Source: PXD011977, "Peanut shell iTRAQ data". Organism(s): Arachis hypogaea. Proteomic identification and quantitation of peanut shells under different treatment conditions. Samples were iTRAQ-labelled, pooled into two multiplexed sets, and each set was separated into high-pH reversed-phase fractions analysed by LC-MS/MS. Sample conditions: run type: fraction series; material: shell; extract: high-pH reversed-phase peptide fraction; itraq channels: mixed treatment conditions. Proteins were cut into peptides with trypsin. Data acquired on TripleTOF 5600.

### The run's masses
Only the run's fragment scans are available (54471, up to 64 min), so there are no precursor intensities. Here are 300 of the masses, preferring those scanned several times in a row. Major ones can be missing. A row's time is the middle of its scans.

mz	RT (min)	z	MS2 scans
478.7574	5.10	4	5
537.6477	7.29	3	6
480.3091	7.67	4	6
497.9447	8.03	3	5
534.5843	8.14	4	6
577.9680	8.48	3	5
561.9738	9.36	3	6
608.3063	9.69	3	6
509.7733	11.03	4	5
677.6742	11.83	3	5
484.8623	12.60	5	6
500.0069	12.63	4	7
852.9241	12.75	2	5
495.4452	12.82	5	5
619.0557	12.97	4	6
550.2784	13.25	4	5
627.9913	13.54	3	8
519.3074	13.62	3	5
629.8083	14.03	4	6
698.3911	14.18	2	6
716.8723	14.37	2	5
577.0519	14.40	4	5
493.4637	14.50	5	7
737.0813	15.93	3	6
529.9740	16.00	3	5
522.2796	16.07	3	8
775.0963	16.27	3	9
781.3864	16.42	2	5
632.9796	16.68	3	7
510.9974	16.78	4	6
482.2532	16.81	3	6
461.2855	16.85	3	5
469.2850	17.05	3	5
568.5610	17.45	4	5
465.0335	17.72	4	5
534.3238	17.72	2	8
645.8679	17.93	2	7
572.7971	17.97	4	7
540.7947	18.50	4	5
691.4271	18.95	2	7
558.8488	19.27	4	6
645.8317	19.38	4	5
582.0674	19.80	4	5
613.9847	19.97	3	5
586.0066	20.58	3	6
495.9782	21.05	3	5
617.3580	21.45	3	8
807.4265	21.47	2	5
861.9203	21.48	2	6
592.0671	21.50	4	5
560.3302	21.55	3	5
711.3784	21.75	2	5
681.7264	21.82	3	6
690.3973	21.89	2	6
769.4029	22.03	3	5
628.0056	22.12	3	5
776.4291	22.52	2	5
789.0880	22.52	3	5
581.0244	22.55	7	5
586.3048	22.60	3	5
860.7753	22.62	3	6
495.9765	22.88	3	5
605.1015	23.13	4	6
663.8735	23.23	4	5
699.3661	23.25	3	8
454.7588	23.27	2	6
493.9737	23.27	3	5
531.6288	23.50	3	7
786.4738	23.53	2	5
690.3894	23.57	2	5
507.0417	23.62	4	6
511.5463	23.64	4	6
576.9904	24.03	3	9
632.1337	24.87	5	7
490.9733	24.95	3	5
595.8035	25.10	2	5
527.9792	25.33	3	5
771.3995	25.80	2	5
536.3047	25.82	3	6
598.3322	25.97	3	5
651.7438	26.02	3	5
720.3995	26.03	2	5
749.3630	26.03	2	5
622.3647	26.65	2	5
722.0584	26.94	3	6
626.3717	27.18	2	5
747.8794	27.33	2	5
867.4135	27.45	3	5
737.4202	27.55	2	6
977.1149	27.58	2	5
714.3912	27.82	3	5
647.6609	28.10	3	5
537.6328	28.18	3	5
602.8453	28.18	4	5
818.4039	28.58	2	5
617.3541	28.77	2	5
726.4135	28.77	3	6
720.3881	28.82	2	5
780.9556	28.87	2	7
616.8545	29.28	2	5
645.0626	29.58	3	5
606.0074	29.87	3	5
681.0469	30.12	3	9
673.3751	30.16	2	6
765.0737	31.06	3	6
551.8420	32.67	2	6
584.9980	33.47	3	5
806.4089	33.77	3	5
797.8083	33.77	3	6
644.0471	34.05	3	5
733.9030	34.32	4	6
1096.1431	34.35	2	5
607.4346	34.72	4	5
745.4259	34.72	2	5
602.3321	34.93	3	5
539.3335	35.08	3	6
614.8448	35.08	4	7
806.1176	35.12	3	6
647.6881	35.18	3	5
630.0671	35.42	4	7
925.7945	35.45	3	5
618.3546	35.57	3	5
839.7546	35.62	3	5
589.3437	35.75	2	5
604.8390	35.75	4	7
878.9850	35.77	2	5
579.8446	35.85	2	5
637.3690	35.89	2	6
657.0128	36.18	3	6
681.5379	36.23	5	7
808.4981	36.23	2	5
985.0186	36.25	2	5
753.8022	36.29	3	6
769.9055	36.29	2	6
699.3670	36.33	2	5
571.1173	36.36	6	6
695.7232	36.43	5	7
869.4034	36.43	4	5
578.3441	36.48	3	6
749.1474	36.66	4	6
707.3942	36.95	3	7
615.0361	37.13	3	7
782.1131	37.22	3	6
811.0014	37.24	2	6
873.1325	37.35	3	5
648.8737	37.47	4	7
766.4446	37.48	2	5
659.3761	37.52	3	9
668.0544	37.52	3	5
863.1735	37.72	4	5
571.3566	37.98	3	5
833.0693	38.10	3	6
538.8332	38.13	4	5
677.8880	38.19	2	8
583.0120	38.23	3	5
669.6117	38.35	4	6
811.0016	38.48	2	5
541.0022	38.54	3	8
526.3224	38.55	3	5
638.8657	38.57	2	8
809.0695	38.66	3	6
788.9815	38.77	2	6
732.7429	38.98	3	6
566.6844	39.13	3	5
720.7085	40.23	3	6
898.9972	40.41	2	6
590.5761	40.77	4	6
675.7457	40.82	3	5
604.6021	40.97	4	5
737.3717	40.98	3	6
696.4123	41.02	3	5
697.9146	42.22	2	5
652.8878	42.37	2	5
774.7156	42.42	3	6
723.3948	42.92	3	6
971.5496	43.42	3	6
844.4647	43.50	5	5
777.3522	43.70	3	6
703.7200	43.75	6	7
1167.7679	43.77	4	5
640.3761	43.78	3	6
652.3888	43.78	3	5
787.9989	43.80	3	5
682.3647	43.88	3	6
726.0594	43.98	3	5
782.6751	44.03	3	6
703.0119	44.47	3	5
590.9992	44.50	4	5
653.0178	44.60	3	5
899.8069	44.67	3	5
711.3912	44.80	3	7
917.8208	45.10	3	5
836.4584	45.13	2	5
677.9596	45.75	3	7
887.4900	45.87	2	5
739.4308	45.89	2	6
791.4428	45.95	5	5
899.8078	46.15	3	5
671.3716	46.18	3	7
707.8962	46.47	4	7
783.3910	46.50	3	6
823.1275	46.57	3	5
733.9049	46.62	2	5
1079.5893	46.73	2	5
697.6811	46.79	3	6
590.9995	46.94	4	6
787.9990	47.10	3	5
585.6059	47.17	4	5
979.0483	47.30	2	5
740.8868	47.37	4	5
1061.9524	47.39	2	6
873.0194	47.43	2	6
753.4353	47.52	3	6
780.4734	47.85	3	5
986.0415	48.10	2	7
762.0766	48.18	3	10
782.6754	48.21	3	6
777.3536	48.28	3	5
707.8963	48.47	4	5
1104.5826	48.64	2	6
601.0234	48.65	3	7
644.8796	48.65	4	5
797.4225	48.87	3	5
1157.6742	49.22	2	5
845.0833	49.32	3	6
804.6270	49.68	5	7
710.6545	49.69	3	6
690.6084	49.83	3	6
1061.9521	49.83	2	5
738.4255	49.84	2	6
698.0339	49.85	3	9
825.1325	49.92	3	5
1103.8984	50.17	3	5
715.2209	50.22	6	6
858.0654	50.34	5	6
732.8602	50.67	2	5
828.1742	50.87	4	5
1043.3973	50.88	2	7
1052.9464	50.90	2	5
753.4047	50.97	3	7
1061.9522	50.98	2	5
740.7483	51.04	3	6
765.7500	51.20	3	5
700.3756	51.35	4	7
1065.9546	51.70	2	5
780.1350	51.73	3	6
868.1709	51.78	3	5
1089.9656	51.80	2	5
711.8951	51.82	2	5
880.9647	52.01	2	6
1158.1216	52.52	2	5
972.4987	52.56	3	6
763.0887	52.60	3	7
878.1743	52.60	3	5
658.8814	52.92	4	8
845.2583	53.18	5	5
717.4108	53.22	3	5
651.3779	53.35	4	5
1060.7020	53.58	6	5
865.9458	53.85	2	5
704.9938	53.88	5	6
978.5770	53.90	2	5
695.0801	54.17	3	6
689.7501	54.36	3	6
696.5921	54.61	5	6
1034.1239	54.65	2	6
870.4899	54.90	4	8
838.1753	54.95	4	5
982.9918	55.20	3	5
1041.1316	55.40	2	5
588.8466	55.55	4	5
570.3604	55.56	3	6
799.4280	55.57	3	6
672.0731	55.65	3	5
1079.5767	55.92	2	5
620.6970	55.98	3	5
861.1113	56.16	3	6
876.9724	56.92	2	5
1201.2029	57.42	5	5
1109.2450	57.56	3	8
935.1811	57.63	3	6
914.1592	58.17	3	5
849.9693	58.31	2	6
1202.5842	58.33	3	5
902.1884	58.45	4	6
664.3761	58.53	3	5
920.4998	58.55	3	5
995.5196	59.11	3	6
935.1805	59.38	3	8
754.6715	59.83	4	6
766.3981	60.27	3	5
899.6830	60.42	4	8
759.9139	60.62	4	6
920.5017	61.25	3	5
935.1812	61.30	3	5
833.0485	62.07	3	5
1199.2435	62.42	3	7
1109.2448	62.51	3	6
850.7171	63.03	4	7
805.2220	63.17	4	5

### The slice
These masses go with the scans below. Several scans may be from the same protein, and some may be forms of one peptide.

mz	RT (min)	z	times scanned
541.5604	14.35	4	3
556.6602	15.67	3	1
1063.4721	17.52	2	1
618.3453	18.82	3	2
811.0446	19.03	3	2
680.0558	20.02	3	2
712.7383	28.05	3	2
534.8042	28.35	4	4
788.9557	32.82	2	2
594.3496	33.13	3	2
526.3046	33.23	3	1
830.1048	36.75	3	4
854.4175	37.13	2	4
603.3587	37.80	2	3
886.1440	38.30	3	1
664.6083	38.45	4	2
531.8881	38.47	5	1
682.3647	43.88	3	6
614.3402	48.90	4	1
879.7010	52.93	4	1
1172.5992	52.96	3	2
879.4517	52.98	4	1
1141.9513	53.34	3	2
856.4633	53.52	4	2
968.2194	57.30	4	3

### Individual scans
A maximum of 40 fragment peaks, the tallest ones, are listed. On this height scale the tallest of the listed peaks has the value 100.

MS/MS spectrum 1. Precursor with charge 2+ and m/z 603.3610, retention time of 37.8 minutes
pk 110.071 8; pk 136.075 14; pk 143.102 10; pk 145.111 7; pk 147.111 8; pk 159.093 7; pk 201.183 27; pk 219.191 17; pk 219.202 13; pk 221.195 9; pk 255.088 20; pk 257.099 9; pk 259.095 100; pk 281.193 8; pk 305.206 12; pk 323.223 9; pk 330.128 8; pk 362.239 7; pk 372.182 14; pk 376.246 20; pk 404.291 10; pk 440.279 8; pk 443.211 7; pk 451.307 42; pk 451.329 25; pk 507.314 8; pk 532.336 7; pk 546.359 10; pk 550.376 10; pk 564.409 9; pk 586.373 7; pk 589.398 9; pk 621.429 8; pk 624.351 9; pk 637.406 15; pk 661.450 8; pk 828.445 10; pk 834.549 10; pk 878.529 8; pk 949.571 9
Possible sequences:
  [Acetyl]-ESIAAQLK[iTRAQ8plex] (confidence 95%)
Labelled peaks:
- 451.329: y(1)+
- 564.409: y(2)+
- 834.549: y(5)+
- 259.095: b(2)+
- 372.182: b(3)+
- 443.211: b(4)+

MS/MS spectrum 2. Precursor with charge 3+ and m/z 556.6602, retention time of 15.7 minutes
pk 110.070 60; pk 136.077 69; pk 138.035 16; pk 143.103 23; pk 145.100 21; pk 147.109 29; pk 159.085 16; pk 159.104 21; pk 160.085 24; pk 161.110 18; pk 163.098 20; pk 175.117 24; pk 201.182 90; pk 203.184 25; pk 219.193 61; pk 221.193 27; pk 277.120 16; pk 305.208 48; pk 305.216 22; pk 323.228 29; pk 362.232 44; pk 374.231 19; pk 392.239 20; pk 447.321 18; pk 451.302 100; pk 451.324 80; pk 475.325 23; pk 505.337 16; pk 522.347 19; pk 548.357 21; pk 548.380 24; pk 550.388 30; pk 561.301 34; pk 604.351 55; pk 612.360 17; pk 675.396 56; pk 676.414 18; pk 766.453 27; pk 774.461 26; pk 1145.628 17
Possible sequences:
  [iTRAQ8plex]-GLEAVQSEVK[iTRAQ8plex] (confidence 95%)
Labelled peaks:
- 451.324: y(1)+
- 550.388: y(2)+
- 766.453: y(4)+
- 362.232: b(1)+
- 475.325: b(2)+
- 604.351: b(3)+
- 675.396: b(4)+
- 774.461: b(5)+
- 447.321: a(2)+

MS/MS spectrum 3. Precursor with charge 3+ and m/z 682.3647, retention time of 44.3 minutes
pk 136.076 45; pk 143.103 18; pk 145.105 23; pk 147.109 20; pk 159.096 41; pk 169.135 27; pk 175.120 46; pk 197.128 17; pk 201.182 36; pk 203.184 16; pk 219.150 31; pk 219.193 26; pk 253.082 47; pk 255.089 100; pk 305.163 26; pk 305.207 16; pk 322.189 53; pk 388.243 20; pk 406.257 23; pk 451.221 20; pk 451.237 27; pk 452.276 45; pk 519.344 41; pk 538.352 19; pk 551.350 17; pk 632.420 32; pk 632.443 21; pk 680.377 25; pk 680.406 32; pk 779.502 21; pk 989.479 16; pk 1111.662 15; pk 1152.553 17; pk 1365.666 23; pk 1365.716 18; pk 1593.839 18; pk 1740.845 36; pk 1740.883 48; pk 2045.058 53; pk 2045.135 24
Possible sequences:
  [iTRAQ8plex]-FVEPVYNAVRDEFR (confidence 90%)
Labelled peaks:
- 175.120: y(1)+
- 322.189: y(2)+
- 451.237: y(3)+
- 1365.716: y(11)+
- 1593.839: y(13)+
- 452.276: b(1)+
- 551.350: b(2)+
- 680.406: b(3)+
- 305.163: y(2)-NH3+
- 989.479: y(8)-NH3+
- 1152.553: y(9)-NH3+
- 136.076: imm. Y

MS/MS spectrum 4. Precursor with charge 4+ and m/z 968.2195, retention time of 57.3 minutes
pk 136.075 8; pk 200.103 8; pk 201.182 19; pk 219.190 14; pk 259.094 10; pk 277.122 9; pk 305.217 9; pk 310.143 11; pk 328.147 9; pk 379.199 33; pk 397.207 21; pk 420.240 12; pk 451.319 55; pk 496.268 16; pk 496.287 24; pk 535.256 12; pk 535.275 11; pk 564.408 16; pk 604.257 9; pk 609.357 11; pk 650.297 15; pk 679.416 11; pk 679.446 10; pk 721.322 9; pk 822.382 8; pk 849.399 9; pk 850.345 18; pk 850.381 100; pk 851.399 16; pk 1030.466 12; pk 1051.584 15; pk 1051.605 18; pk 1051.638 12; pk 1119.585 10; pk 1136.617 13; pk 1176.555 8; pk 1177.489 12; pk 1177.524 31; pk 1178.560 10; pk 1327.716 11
Possible sequences:
  [iTRAQ8plex]-DN[Deamidated]DAEPTEFEETAAQYLFDLENTNQDLK[iTRAQ8plex] (confidence 90%)
Labelled peaks:
- 451.319: y(1)+
- 564.408: y(2)+
- 679.416: y(3)+
- 1136.617: y(7)+
- 420.240: b(1)+
- 535.275: b(2)+
- 650.297: b(3)+
- 721.322: b(4)+
- 850.381: b(5)+
- 1177.524: b(8)+
- 1119.585: y(7)-NH3+
- 1030.466: b(7)-H2O+
- 822.382: a(5)+
- 200.103: internal AQ
- 259.094: internal EE
- 136.075: imm. Y

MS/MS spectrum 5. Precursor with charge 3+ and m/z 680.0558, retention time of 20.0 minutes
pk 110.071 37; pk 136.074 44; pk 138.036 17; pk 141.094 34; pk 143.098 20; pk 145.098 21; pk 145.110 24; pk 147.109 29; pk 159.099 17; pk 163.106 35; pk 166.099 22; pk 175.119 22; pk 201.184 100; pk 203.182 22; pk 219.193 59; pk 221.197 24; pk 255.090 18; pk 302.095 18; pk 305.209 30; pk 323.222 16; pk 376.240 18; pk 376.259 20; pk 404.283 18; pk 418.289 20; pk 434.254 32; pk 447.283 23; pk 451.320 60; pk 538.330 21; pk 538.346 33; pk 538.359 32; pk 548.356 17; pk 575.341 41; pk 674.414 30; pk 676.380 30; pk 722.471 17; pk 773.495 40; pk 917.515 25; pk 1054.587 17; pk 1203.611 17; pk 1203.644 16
Possible sequences:
  [iTRAQ8plex]-AAQVVN[Deamidated]DAEIALSK[iTRAQ8plex] (confidence 85%)
Labelled peaks:
- 451.320: y(1)+
- 538.346: y(2)+
- 722.471: y(4)+
- 418.289: y(5)++
- 447.283: b(2)+
- 575.341: b(3)+
- 674.414: b(4)+
- 773.495: b(5)+
- 1203.611: b(9)+

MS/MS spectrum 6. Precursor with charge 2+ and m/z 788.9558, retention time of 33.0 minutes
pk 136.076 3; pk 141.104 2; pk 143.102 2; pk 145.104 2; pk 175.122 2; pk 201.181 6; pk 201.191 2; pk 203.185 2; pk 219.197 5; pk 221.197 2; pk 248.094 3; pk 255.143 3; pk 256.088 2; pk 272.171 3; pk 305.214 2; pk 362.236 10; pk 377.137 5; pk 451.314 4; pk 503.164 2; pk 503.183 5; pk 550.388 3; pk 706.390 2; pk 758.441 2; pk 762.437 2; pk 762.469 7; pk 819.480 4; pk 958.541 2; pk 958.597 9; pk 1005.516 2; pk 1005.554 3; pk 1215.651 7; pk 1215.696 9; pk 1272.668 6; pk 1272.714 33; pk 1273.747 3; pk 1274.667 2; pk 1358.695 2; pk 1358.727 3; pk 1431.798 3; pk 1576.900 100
Possible sequences:
  [iTRAQ8plex]-GPLGELGLTYPR (confidence 90%)
Labelled peaks:
- 175.122: y(1)+
- 272.171: y(2)+
- 706.390: y(6)+
- 819.480: y(7)+
- 1005.554: y(9)+
- 1215.651: y(11)+
- 362.236: b(1)+
- 758.441: b(5)+
- 255.143: y(2)-NH3+
- 1576.900: precursor+
- 136.076: imm. Y
- 305.214: tag ion

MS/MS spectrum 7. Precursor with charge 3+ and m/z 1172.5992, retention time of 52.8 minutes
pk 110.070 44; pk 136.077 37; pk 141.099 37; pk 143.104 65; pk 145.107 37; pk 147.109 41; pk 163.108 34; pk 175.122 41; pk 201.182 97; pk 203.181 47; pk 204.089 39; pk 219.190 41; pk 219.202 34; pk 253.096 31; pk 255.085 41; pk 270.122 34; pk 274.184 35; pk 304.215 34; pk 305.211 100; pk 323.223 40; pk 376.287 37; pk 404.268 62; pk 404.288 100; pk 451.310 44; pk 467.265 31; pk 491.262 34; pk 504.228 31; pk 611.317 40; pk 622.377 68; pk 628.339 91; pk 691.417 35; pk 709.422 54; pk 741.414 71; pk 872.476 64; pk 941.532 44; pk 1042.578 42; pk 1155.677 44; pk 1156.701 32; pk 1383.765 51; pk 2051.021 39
Possible sequences:
  [iTRAQ8plex]-VFASYPNGYNVDFTHDIDLTTVLPEQVR as its M+1 isotope (confidence 45%)
  [iTRAQ8plex]-VFASYPN[Deamidated]GYNVDFTHDIDLTTVLPEQVR (confidence 35%)
  [iTRAQ8plex]-VFASYPNGYN[Deamidated]VDFTHDIDLTTVLPEQVR (confidence 10%)
The extra dalton could be deamidation or an isotope peak.
Labelled peaks (best match):
- 175.122: y(1)+
- 274.184: y(2)+
- 628.339: y(5)+
- 741.414: y(6)+
- 941.532: y(8)+
- 1042.578: y(9)+
- 1155.677: y(10)+
- 1383.765: y(12)+
- 404.288: b(1)+
- 622.377: b(3)+
- 709.422: b(4)+
- 872.476: b(5)+
- 611.317: y(5)-NH3+
- 691.417: b(4)-H2O+
- 376.287: a(1)+
- 110.070: imm. H
- 136.077: imm. Y
- 305.211: tag ion

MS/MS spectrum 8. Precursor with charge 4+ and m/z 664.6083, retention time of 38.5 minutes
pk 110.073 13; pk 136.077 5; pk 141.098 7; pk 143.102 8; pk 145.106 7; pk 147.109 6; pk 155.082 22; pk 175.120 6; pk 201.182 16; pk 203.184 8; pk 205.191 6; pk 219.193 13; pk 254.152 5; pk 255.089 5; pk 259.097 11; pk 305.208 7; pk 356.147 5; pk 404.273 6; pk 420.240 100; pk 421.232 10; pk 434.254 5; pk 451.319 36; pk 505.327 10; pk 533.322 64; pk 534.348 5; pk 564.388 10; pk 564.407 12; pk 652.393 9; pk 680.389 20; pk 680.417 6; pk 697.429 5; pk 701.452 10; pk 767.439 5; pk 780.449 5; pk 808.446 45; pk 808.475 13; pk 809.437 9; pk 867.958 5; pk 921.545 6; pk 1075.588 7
Possible sequences:
  [iTRAQ8plex]-DIFQIPGMSSTVNMEHIK[iTRAQ8plex] (confidence 99%)
Labelled peaks:
- 451.319: y(1)+
- 564.407: y(2)+
- 701.452: y(3)+
- 867.958: y(13)++
- 420.240: b(1)+
- 533.322: b(2)+
- 680.389: b(3)+
- 808.446: b(4)+
- 921.545: b(5)+
- 1075.588: b(7)+
- 505.327: a(2)+
- 652.393: a(3)+
- 780.449: a(4)+
- 155.082: internal PG
- 110.073: imm. H

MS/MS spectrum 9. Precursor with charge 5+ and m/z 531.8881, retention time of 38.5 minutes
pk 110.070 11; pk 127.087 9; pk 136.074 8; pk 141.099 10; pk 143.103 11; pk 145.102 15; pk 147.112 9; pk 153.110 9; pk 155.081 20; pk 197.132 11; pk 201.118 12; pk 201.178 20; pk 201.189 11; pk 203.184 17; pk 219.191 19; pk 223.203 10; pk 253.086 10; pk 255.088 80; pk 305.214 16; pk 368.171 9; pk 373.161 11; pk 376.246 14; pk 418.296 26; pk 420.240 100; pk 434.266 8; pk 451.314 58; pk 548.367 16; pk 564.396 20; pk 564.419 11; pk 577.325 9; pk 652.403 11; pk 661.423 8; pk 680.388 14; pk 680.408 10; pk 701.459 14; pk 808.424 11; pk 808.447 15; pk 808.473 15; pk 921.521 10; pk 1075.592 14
Same neutral mass as scan 8, at another charge and at about the same time. Recurring here: scan 8's b(1)+, b(3)+, b(4)+, b(7)+, y(1)+, y(2)+ and y(3)+.
Possible sequences:
  [iTRAQ8plex]-DIFQIPGMSSTVNMEHIK[iTRAQ8plex] (confidence 90%)
Labelled peaks:
- 451.314: y(1)+
- 564.396: y(2)+
- 701.459: y(3)+
- 420.240: b(1)+
- 680.388: b(3)+
- 808.447: b(4)+
- 921.521: b(5)+
- 1075.592: b(7)+
- 652.403: a(3)+
- 110.070: imm. H

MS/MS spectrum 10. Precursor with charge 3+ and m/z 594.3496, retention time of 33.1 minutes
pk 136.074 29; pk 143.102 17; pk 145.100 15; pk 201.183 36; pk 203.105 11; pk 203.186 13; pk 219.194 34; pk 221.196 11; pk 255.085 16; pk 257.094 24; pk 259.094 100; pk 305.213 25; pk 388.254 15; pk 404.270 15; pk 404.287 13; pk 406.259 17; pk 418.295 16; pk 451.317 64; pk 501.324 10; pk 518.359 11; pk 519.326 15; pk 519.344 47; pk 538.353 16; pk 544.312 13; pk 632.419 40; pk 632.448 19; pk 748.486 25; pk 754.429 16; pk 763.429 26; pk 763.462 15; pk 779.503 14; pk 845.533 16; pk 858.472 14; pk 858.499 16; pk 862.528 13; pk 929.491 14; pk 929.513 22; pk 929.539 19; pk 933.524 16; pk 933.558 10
Possible sequences:
  [iTRAQ8plex]-TLIFTFDSTK[iTRAQ8plex] (confidence 99%)
Labelled peaks:
- 451.317: y(1)+
- 754.429: y(4)+
- 406.259: b(1)+
- 519.344: b(2)+
- 632.419: b(3)+
- 779.503: b(4)+
- 501.324: b(2)-H2O+
- 862.528: b(5)-H2O+
- 305.213: tag ion

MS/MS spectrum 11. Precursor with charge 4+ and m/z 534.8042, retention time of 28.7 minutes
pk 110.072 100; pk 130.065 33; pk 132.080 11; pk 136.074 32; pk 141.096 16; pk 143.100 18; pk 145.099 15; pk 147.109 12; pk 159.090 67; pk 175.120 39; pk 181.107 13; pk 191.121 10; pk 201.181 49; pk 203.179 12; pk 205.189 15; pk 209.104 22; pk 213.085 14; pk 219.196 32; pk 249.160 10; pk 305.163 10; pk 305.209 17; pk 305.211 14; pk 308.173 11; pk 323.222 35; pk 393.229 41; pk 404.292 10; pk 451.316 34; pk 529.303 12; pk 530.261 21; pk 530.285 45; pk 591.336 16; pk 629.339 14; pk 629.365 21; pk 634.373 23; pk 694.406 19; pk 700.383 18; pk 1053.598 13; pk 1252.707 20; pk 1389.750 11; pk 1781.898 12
Possible sequences:
  [iTRAQ8plex]-TEVLGAEPDLLN[Deamidated]GAK[iTRAQ8plex] (confidence 30%)
Labelled peaks:
- 451.316: y(1)+
- 694.406: y(4)+
- 1389.750: y(11)+
- 634.373: b(3)+
- 305.211: tag ion

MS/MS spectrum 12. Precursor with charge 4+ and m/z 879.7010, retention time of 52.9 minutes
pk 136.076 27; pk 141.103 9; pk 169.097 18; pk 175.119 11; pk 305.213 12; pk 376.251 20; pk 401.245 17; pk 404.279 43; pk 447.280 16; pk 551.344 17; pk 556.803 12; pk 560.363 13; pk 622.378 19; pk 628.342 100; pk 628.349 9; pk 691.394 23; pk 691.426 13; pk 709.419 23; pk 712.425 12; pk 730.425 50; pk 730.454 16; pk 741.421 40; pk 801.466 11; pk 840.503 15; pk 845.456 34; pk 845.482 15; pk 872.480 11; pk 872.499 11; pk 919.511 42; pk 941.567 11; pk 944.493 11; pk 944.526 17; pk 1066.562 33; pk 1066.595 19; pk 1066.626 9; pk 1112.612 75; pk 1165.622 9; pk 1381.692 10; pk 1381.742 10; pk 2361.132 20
Possible sequences:
  [iTRAQ8plex]-VFASYPN[Deamidated]GYNVDFTHDIDLTTVLPEQVR (confidence 45%)
  [iTRAQ8plex]-VFASYPNGYNVDFTHDIDLTTVLPEQVR as its M+1 isotope (confidence 30%)
  [iTRAQ8plex]-VFASYPNGYN[Deamidated]VDFTHDIDLTTVLPEQVR (confidence 5%)
Labelled peaks (best match):
- 175.119: y(1)+
- 628.342: y(5)+
- 741.421: y(6)+
- 840.503: y(7)+
- 404.279: b(1)+
- 551.344: b(2)+
- 622.378: b(3)+
- 709.419: b(4)+
- 872.480: b(5)+
- 2361.132: b(18)+
- 1066.562: b(7)-H2O+
- 136.076: imm. Y
- 305.213: tag ion

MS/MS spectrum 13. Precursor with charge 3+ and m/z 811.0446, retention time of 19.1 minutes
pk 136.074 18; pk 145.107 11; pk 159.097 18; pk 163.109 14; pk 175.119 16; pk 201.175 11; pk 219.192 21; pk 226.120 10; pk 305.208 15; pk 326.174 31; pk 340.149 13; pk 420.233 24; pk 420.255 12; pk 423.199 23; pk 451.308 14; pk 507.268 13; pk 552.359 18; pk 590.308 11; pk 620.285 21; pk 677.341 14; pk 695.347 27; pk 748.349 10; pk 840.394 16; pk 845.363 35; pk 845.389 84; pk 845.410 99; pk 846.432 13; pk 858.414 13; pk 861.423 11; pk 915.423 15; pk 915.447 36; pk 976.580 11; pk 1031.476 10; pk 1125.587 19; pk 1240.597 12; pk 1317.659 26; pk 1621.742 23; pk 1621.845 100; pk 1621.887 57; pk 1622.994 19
Possible sequences:
  [iTRAQ8plex]-DSTSYGPLDC[Carbamidomethyl]SVPQC[Carbamidomethyl]GQ[Deamidated]VR (confidence 90%)
  [iTRAQ8plex]-DSTSYGPLDC[Carbamidomethyl]SVPQ[Deamidated]C[Carbamidomethyl]GQVR (confidence 5%)
Positional isomers that this scan does not fully resolve.
Labelled peaks (best match):
- 175.119: y(1)+
- 620.285: y(5)+
- 748.349: y(6)+
- 845.389: y(7)+
- 423.199: y(7)++
- 1031.476: y(9)+
- 420.233: b(1)+
- 507.268: b(2)+
- 695.347: b(4)+
- 858.414: b(5)+
- 915.447: b(6)+
- 1125.587: b(8)+
- 1240.597: b(9)+
- 590.308: b(3)-H2O+
- 677.341: b(4)-H2O+
- 840.394: b(5)-H2O+
- 136.074: imm. Y

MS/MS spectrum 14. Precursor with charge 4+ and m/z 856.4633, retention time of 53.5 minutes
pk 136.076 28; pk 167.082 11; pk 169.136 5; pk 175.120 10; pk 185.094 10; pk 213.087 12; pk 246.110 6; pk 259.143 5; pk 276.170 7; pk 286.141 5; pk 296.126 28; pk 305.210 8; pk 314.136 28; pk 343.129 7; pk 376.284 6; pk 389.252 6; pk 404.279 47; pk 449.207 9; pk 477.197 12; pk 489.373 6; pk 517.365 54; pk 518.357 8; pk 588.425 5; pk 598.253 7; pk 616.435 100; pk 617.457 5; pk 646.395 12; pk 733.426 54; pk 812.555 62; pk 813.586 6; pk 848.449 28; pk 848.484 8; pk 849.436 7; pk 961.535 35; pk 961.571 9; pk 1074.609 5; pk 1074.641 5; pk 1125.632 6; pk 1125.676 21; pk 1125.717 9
Possible sequences:
  [iTRAQ8plex]-VLVPVPSEYLAFDPNTGSGTIIDSGTVITR (confidence 90%)
Labelled peaks:
- 175.120: y(1)+
- 276.170: y(2)+
- 389.252: y(3)+
- 646.395: y(6)+
- 733.426: y(7)+
- 848.449: y(8)+
- 961.535: y(9)+
- 1074.609: y(10)+
- 404.279: b(1)+
- 517.365: b(2)+
- 616.435: b(3)+
- 812.555: b(5)+
- 1125.676: b(8)+
- 259.143: y(2)-NH3+
- 376.284: a(1)+
- 489.373: a(2)+
- 167.082: internal PS-H2O
- 185.094: internal PS
- 213.087: internal DP
- 246.110: internal TGS
- 296.126: internal PSE-H2O
- 314.136: internal PSE
- 477.197: internal PSEY
- 136.076: imm. Y

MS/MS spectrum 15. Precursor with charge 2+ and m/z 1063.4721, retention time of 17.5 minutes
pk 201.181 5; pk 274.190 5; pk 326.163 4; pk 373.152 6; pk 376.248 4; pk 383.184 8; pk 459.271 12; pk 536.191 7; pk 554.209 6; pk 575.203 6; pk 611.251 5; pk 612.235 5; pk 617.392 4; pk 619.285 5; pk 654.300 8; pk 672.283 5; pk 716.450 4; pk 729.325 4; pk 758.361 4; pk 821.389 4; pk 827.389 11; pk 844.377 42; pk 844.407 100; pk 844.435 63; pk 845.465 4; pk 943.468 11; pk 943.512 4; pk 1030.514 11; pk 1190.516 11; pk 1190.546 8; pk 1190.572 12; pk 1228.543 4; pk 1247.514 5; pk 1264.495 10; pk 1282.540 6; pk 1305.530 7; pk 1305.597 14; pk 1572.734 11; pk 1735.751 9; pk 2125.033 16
Possible sequences:
  DSTSYGPLDC[Carbamidomethyl]SVPQC[Carbamidomethyl]GQVR (confidence 90%)
Labelled peaks:
- 274.190: y(2)+
- 459.271: y(4)+
- 844.407: y(7)+
- 943.468: y(8)+
- 1030.514: y(9)+
- 1190.546: y(10)+
- 758.361: y(13)++
- 1572.734: y(14)+
- 554.209: b(5)+
- 1282.540: b(12)+
- 827.389: y(7)-NH3+

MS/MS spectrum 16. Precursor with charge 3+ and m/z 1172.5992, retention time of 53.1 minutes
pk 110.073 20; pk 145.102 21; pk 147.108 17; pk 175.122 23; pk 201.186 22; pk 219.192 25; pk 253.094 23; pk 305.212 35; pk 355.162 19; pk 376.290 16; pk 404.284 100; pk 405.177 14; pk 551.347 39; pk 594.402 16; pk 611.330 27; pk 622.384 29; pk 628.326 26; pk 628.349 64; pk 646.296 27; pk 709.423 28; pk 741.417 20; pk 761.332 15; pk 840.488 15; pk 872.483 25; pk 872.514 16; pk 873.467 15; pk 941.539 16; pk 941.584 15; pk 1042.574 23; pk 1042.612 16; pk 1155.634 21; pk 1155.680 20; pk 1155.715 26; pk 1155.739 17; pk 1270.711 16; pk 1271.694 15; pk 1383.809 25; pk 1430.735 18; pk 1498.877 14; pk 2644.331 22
Possible sequences:
  [iTRAQ8plex]-VFASYPN[Deamidated]GYNVDFTHDIDLTTVLPEQVR (confidence 40%)
  [iTRAQ8plex]-VFASYPNGYNVDFTHDIDLTTVLPEQVR as its M+1 isotope (confidence 40%)
  [iTRAQ8plex]-VFASYPNGYN[Deamidated]VDFTHDIDLTTVLPEQVR (confidence 10%)
Labelled peaks (best match):
- 175.122: y(1)+
- 628.349: y(5)+
- 741.417: y(6)+
- 840.488: y(7)+
- 941.539: y(8)+
- 1042.574: y(9)+
- 1155.680: y(10)+
- 1270.711: y(11)+
- 1383.809: y(12)+
- 2644.331: y(23)+
- 404.284: b(1)+
- 551.347: b(2)+
- 622.384: b(3)+
- 709.423: b(4)+
- 872.483: b(5)+
- 611.330: y(5)-NH3+
- 376.290: a(1)+
- 594.402: a(3)+
- 253.094: internal HD
- 355.162: internal PEQ
- 110.073: imm. H
- 305.212: tag ion

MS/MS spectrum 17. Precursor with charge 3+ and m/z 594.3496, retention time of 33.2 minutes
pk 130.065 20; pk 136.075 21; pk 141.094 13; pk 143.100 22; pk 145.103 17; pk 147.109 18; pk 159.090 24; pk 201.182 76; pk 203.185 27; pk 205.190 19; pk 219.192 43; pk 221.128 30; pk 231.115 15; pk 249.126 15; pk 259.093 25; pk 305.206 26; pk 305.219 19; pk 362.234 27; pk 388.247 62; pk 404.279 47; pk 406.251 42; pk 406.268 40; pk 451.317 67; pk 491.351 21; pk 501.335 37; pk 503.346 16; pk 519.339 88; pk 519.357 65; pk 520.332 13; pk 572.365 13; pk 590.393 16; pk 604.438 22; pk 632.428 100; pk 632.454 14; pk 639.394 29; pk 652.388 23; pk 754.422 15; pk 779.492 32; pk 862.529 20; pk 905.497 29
Same precursor as scan 10 and at about the same time. Shared peaks include scan 10's b(2)+, b(3)+, b(4)+, y(1)+ and y(4)+.
Possible sequences:
  [iTRAQ8plex]-TLIFTFDSTK[iTRAQ8plex] (confidence 99%)
Labelled peaks:
- 451.317: y(1)+
- 639.394: y(3)+
- 754.422: y(4)+
- 519.339: b(2)+
- 632.428: b(3)+
- 779.492: b(4)+
- 501.335: b(2)-H2O+
- 862.529: b(5)-H2O+
- 491.351: a(2)+
- 604.438: a(3)+

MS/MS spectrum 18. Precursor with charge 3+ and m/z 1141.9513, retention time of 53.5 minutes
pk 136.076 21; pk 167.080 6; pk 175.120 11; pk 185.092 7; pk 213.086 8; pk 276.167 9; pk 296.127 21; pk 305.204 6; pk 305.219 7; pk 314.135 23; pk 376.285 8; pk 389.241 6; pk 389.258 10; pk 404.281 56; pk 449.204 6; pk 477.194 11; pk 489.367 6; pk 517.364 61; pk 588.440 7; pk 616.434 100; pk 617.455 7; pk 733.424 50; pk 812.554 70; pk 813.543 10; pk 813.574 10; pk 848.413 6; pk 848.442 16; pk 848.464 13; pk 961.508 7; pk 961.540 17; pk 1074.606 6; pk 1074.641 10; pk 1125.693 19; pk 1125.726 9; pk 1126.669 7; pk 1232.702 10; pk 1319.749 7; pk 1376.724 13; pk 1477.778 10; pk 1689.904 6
Possible sequences:
  [iTRAQ8plex]-VLVPVPSEYLAFDPNTGSGTIIDSGTVITR as its M+1 isotope (confidence 85%)
  [iTRAQ8plex]-VLVPVPSEYLAFDPN[Deamidated]TGSGTIIDSGTVITR (confidence 15%)
The extra dalton could be deamidation or an isotope peak.
Labelled peaks (best match):
- 175.120: y(1)+
- 276.167: y(2)+
- 389.258: y(3)+
- 733.424: y(7)+
- 848.442: y(8)+
- 961.540: y(9)+
- 1074.606: y(10)+
- 1232.702: y(12)+
- 1376.724: y(14)+
- 1477.778: y(15)+
- 404.281: b(1)+
- 517.364: b(2)+
- 616.434: b(3)+
- 812.554: b(5)+
- 1125.693: b(8)+
- 376.285: a(1)+
- 489.367: a(2)+
- 588.440: a(3)+
- 167.080: internal PS-H2O
- 185.092: internal PS
- 213.086: internal DP
- 296.127: internal PSE-H2O
- 314.135: internal PSE
- 136.076: imm. Y

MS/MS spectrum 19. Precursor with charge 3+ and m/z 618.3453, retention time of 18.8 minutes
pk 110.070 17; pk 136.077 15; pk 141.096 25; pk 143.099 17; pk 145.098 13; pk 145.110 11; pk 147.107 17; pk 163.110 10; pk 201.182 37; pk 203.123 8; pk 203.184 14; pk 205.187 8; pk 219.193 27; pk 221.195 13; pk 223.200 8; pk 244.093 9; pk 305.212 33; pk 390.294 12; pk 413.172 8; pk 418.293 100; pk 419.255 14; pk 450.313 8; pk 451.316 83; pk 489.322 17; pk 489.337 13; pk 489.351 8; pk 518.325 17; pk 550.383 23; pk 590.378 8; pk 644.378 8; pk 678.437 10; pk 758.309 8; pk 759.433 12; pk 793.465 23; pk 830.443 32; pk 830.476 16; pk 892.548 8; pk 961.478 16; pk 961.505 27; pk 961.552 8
Possible sequences:
  [iTRAQ8plex]-LPEN[Deamidated]AMVDQVK[iTRAQ8plex] (confidence 95%)
Labelled peaks:
- 451.316: y(1)+
- 550.383: y(2)+
- 678.437: y(3)+
- 793.465: y(4)+
- 892.548: y(5)+
- 418.293: b(1)+
- 644.378: b(3)+
- 759.433: b(4)+
- 830.443: b(5)+
- 961.505: b(6)+
- 390.294: a(1)+
- 244.093: internal DQ
- 305.212: tag ion

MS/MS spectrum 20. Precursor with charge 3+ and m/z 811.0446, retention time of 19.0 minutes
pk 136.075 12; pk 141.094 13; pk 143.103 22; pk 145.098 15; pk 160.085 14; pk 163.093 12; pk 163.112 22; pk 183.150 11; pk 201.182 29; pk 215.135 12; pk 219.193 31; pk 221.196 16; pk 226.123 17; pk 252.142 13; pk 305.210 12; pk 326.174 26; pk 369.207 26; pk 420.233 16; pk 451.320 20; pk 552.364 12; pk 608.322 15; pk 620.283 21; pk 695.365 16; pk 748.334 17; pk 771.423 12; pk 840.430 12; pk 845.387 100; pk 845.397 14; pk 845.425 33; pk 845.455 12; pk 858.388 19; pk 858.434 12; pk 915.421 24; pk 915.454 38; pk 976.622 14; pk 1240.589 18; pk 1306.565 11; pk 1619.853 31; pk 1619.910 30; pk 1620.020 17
Same precursor as scan 13 and at about the same time. Shared peaks include scan 13's b(1)+, b(9)+, y(5)+, y(6)+ and y(7)+.
Possible sequences:
  [iTRAQ8plex]-DSTSYGPLDC[Carbamidomethyl]SVPQC[Carbamidomethyl]GQ[Deamidated]VR (confidence 80%)
  [iTRAQ8plex]-DSTSYGPLDC[Carbamidomethyl]SVPQ[Deamidated]C[Carbamidomethyl]GQVR (confidence 5%)
Positional isomers that this scan does not fully resolve.
Labelled peaks (best match):
- 620.283: y(5)+
- 748.334: y(6)+
- 845.397: y(7)+
- 1306.565: y(11)+
- 420.233: b(1)+
- 608.322: b(3)+
- 915.421: b(6)+
- 1240.589: b(9)+
- 136.075: imm. Y
- 305.210: tag ion

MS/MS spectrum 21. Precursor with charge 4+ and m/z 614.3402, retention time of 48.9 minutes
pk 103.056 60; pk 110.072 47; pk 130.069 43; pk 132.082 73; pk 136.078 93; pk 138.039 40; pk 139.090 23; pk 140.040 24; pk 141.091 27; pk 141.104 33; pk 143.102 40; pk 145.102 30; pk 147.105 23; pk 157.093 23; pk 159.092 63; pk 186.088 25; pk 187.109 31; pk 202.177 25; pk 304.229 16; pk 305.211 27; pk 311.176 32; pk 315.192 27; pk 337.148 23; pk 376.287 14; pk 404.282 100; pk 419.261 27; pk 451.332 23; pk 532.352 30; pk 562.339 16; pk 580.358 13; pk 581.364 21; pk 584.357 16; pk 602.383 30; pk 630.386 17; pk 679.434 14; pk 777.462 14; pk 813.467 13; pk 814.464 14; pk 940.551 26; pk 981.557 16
Possible sequences: no reliable match

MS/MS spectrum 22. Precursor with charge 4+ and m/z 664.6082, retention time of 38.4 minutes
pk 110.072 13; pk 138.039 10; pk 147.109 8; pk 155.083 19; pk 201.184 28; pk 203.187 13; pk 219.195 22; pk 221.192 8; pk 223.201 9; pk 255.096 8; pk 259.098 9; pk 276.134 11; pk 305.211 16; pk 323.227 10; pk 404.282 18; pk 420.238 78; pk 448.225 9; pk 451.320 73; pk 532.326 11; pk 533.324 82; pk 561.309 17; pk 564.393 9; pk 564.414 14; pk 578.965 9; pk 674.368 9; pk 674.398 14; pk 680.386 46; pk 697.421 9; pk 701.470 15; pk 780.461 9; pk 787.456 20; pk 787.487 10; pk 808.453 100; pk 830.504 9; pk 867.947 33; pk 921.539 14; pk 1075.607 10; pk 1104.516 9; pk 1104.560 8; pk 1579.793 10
The same precursor as scan 8 and at about the same time. The peaks in common include scan 8's b(2)+, b(3)+, b(4)+, b(5)+, b(7)+, y(1)+, y(2)+ and y(13)++.
Possible sequences:
  [iTRAQ8plex]-DIFQIPGMSSTVNMEHIK[iTRAQ8plex] (confidence 99%)
Labelled peaks:
- 451.320: y(1)+
- 564.393: y(2)+
- 701.470: y(3)+
- 830.504: y(4)+
- 867.947: y(13)++
- 578.965: y(13)+++
- 420.238: b(1)+
- 533.324: b(2)+
- 680.386: b(3)+
- 808.453: b(4)+
- 921.539: b(5)+
- 1075.607: b(7)+
- 780.461: a(4)+
- 155.083: internal PG
- 276.134: internal FQ
- 110.072: imm. H
- 305.211: tag ion

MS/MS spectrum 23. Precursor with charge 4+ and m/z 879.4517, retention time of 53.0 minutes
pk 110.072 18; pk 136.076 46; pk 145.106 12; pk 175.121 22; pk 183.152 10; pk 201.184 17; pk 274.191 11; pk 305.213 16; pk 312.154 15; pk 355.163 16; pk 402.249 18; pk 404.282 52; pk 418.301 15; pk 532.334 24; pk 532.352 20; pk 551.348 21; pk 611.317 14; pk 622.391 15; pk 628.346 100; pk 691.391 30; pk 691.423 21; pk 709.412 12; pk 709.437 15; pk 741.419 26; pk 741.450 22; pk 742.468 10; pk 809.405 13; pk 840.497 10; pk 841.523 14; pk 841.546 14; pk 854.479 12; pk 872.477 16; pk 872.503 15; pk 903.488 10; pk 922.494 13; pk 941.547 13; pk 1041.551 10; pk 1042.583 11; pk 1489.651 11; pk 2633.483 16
Possible sequences:
  [iTRAQ8plex]-VFASYPNGYNVDFTHDIDLTTVLPEQVR (confidence 90%)
Labelled peaks:
- 175.121: y(1)+
- 274.191: y(2)+
- 402.249: y(3)+
- 628.346: y(5)+
- 741.419: y(6)+
- 840.497: y(7)+
- 941.547: y(8)+
- 1042.583: y(9)+
- 404.282: b(1)+
- 551.348: b(2)+
- 622.391: b(3)+
- 709.412: b(4)+
- 872.477: b(5)+
- 611.317: y(5)-NH3+
- 854.479: b(5)-H2O+
- 355.163: internal PEQ
- 110.072: imm. H
- 136.076: imm. Y
- 305.213: tag ion

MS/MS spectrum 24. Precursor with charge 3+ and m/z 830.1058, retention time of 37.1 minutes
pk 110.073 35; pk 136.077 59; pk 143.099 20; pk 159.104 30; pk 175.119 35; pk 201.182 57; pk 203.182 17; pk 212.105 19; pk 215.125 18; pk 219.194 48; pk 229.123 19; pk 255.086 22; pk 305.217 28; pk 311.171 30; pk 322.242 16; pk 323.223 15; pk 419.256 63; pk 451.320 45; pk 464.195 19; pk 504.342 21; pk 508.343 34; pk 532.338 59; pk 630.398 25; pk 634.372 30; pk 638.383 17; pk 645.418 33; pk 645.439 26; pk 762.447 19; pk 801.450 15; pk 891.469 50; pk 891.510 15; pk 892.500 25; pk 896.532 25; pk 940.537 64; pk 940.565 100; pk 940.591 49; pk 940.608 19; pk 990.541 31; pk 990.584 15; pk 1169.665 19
Possible sequences: unknown

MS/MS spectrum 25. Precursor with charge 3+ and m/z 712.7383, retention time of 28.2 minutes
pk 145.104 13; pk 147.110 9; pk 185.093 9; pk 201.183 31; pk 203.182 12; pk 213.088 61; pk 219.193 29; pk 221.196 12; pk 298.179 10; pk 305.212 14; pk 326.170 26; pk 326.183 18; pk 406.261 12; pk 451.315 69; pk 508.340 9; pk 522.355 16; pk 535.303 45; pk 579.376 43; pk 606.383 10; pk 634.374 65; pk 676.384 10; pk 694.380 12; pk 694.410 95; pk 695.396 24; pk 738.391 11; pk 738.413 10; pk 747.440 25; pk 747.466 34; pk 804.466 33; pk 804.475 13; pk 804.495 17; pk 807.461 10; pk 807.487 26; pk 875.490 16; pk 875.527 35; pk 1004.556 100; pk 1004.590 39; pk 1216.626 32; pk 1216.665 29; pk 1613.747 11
Possible sequences:
  [iTRAQ8plex]-TEVLGAEPDLLN[Deamidated]GAK[iTRAQ8plex] (confidence 99%)
Labelled peaks:
- 451.315: y(1)+
- 522.355: y(2)+
- 579.376: y(3)+
- 694.410: y(4)+
- 807.487: y(5)+
- 406.261: b(1)+
- 535.303: b(2)+
- 634.374: b(3)+
- 747.466: b(4)+
- 804.475: b(5)+
- 875.527: b(6)+
- 1004.556: b(7)+
- 1216.626: b(9)+
- 606.383: a(3)+
- 185.093: internal PD-CO
- 213.088: internal PD
- 326.170: internal PDL
- 305.212: tag ion

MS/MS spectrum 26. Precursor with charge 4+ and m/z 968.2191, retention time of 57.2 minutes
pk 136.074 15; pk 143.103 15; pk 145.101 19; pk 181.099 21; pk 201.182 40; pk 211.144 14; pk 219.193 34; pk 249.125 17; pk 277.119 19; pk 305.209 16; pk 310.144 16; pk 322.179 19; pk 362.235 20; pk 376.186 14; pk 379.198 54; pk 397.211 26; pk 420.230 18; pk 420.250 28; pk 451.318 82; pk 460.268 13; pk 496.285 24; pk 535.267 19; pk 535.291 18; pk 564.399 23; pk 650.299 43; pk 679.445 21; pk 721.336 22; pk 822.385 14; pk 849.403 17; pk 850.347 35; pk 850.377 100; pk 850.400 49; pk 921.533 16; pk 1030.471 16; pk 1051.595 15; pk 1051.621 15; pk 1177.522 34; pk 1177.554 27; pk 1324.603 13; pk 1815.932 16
Same precursor as scan 4 and at about the same time. The peaks in common include that scan's b(2)+, b(3)+, b(4)+, b(5)+, b(8)+, y(1)+ and y(2)+.
Possible sequences:
  [iTRAQ8plex]-DN[Deamidated]DAEPTEFEETAAQYLFDLENTNQDLK[iTRAQ8plex] (confidence 90%)
Labelled peaks:
- 451.318: y(1)+
- 564.399: y(2)+
- 921.533: y(5)+
- 535.267: b(2)+
- 650.299: b(3)+
- 721.336: b(4)+
- 850.377: b(5)+
- 1177.522: b(8)+
- 1324.603: b(9)+
- 1030.471: b(7)-H2O+
- 822.385: a(5)+
- 376.186: internal LFD
- 136.074: imm. Y

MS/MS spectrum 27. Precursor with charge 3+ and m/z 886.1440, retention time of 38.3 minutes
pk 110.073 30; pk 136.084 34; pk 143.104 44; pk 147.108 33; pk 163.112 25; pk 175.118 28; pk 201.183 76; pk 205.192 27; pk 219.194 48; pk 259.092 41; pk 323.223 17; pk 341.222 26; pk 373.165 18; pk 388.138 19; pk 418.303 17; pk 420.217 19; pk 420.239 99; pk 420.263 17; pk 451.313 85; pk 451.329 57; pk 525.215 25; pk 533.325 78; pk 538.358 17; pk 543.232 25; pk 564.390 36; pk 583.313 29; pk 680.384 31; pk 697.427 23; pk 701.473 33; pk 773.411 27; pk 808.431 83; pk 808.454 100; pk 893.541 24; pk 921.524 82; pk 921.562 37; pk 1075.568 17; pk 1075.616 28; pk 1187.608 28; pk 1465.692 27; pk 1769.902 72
Possible sequences:
  [iTRAQ8plex]-DIFQIPGMSSTVNMEHIK[iTRAQ8plex] as its M+1 isotope (confidence 98%)
Labelled peaks:
- 451.313: y(1)+
- 701.473: y(3)+
- 1075.568: y(6)+
- 420.239: b(1)+
- 533.325: b(2)+
- 680.384: b(3)+
- 808.454: b(4)+
- 921.524: b(5)+
- 1075.616: b(7)+
- 893.541: a(5)+
- 110.073: imm. H

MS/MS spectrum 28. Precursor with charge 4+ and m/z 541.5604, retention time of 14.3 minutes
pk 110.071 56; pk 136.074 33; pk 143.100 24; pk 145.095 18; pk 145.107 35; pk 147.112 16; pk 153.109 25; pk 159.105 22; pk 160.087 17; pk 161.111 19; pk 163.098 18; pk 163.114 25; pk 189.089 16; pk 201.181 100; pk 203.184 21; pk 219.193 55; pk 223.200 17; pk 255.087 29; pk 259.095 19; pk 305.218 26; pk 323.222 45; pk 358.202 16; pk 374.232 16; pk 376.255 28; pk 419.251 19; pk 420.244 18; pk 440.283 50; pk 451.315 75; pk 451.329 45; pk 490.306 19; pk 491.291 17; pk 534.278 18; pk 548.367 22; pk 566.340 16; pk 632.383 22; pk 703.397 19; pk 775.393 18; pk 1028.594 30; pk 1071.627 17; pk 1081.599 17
Possible sequences: no peptide assigned

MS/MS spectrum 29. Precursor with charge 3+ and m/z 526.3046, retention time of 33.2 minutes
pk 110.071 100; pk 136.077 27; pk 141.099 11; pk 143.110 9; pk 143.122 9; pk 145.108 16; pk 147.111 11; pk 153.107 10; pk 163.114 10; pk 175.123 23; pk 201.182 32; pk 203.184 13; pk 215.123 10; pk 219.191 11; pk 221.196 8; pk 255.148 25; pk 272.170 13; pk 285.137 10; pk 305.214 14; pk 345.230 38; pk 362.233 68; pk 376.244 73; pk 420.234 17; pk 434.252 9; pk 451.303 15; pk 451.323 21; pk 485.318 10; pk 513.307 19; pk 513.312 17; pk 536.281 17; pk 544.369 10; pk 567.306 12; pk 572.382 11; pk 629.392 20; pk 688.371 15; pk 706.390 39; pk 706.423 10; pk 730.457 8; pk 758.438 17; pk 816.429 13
Same neutral mass as scan 6, at another charge and at about the same time. The peaks in common include scan 6's b(1)+, b(5)+, y(2)+ and y(6)+.
Possible sequences:
  [iTRAQ8plex]-GPLGELGLTYPR (confidence 99%)
Labelled peaks:
- 272.170: y(2)+
- 536.281: y(4)+
- 706.390: y(6)+
- 362.233: b(1)+
- 572.382: b(3)+
- 629.392: b(4)+
- 758.438: b(5)+
- 255.148: y(2)-NH3+
- 688.371: y(6)-H2O+
- 544.369: a(3)+
- 136.077: imm. Y
- 305.214: tag ion

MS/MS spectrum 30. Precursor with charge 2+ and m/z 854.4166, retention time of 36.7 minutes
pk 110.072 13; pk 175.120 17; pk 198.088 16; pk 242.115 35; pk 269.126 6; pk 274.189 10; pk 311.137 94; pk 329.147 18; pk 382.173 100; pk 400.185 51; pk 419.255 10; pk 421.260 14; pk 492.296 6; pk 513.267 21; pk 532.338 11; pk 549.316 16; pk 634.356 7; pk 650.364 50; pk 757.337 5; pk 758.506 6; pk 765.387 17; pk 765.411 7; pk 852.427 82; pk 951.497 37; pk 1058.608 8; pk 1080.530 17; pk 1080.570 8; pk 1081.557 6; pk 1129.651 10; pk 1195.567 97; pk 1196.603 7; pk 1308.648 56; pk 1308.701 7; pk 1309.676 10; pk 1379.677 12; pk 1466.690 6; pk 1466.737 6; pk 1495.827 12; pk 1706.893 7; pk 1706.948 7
Possible sequences:
  [Acetyl]-AQSAIDEVSDTGAFVR (confidence 99%)
Labelled peaks:
- 175.120: y(1)+
- 274.189: y(2)+
- 421.260: y(3)+
- 492.296: y(4)+
- 549.316: y(5)+
- 650.364: y(6)+
- 765.387: y(7)+
- 852.427: y(8)+
- 951.497: y(9)+
- 1080.530: y(10)+
- 1195.567: y(11)+
- 1308.648: y(12)+
- 1379.677: y(13)+
- 1466.690: y(14)+
- 242.115: b(2)+
- 329.147: b(3)+
- 400.185: b(4)+
- 513.267: b(5)+
- 757.337: b(7)+
- 311.137: b(3)-H2O+
- 382.173: b(4)-H2O+

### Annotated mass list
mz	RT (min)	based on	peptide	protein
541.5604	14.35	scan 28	unknown	-
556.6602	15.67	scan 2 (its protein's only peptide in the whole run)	[iTRAQ8plex]-GLEAVQSEVK[iTRAQ8plex]	aminocyclopropanecarboxylate oxidase (A0A444YDZ3) (rests on one peptide)
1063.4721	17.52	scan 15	DSTSYGPLDC[Carbamidomethyl]SVPQC[Carbamidomethyl]GQVR	Peptidase A1 domain-containing protein (A0A445C9G1)
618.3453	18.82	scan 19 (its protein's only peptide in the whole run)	[iTRAQ8plex]-LPEN[Deamidated]AMVDQVK[iTRAQ8plex]	SHSP domain-containing protein (A0A444YD32) (rests on one peptide)
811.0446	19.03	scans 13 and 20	[iTRAQ8plex]-DSTSYGPLDC[Carbamidomethyl]SVPQC[Carbamidomethyl]GQ[Deamidated]VR (site uncertain)	Peptidase A1 domain-containing protein (A0A445C9G1)
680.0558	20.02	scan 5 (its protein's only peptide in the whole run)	[iTRAQ8plex]-AAQVVN[Deamidated]DAEIALSK[iTRAQ8plex]	RCK N-terminal domain-containing protein (A0A445BQU0) (rests on one peptide)
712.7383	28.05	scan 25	[iTRAQ8plex]-TEVLGAEPDLLN[Deamidated]GAK[iTRAQ8plex]	GST C-terminal domain-containing protein (A0A444ZJ26)
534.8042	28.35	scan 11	[iTRAQ8plex]-TEVLGAEPDLLN[Deamidated]GAK[iTRAQ8plex] (only a guess)	GST C-terminal domain-containing protein (A0A444ZJ26), if the peptide is right
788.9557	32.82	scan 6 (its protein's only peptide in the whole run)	[iTRAQ8plex]-GPLGELGLTYPR	Large ribosomal subunit protein uL6c (A0A445AIG8) (rests on one peptide)
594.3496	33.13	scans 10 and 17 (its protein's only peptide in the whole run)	[iTRAQ8plex]-TLIFTFDSTK[iTRAQ8plex]	carotenoid 9,10-dioxygenase (A0A444XYY6) (rests on one peptide)
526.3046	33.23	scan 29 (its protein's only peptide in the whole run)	[iTRAQ8plex]-GPLGELGLTYPR	Large ribosomal subunit protein uL6c (A0A445AIG8) (rests on one peptide)
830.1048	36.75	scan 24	unknown	-
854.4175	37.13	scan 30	[Acetyl]-AQSAIDEVSDTGAFVR	GST C-terminal domain-containing protein (A0A444ZJ26)
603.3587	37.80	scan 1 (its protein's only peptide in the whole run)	[Acetyl]-ESIAAQLK[iTRAQ8plex]	Protein kinase domain-containing protein (A0A444ZUD9) (rests on one peptide)
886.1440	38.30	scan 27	[iTRAQ8plex]-DIFQIPGMSSTVNMEHIK[iTRAQ8plex] as its M+1 isotope	GST C-terminal domain-containing protein (A0A444ZJ26)
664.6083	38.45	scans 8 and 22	[iTRAQ8plex]-DIFQIPGMSSTVNMEHIK[iTRAQ8plex]	GST C-terminal domain-containing protein (A0A444ZJ26)
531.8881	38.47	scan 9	[iTRAQ8plex]-DIFQIPGMSSTVNMEHIK[iTRAQ8plex]	GST C-terminal domain-containing protein (A0A444ZJ26)
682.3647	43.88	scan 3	[iTRAQ8plex]-FVEPVYNAVRDEFR	Peptidase A1 domain-containing protein (A0A445C9G1)
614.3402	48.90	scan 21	unknown	-
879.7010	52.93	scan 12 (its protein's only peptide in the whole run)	[iTRAQ8plex]-VFASYPN[Deamidated]GYNVDFTHDIDLTTVLPEQVR (only a guess)	Agglutinin (A0A6B9VCJ7), if the peptide is right (rests on one peptide)
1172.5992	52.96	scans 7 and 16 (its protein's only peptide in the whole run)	[iTRAQ8plex]-VFASYPNGYNVDFTHDIDLTTVLPEQVR as its M+1 isotope (uncertain)	Agglutinin (A0A6B9VCJ7) (rests on one peptide)
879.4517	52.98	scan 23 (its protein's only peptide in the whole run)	[iTRAQ8plex]-VFASYPNGYNVDFTHDIDLTTVLPEQVR	Agglutinin (A0A6B9VCJ7) (rests on one peptide)
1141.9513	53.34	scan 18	[iTRAQ8plex]-VLVPVPSEYLAFDPNTGSGTIIDSGTVITR as its M+1 isotope	Peptidase A1 domain-containing protein (A0A445C9G1)
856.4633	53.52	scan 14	[iTRAQ8plex]-VLVPVPSEYLAFDPNTGSGTIIDSGTVITR	Peptidase A1 domain-containing protein (A0A445C9G1)
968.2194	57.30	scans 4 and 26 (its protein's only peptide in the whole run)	[iTRAQ8plex]-DN[Deamidated]DAEPTEFEETAAQYLFDLENTNQDLK[iTRAQ8plex]	40S ribosomal protein S7 (A0A445DA11) (rests on one peptide)

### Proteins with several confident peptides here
- Scans 3, 13, 14, 15, 18 and 20: 3 peptides of Peptidase A1 domain-containing protein (Ahy_A07g033407, A0A445C9G1). These scans cover residues 140-158 and 294-337 of its 436 residues.
- Scans 8, 9, 22, 25, 27 and 30: 3 peptides of GST C-terminal domain-containing protein (Ahy_B04g070758, A0A444ZJ26). These scans cover residues 2-17, 96-110 and 273-290 of its 325 residues. Scan 11 may belong here too.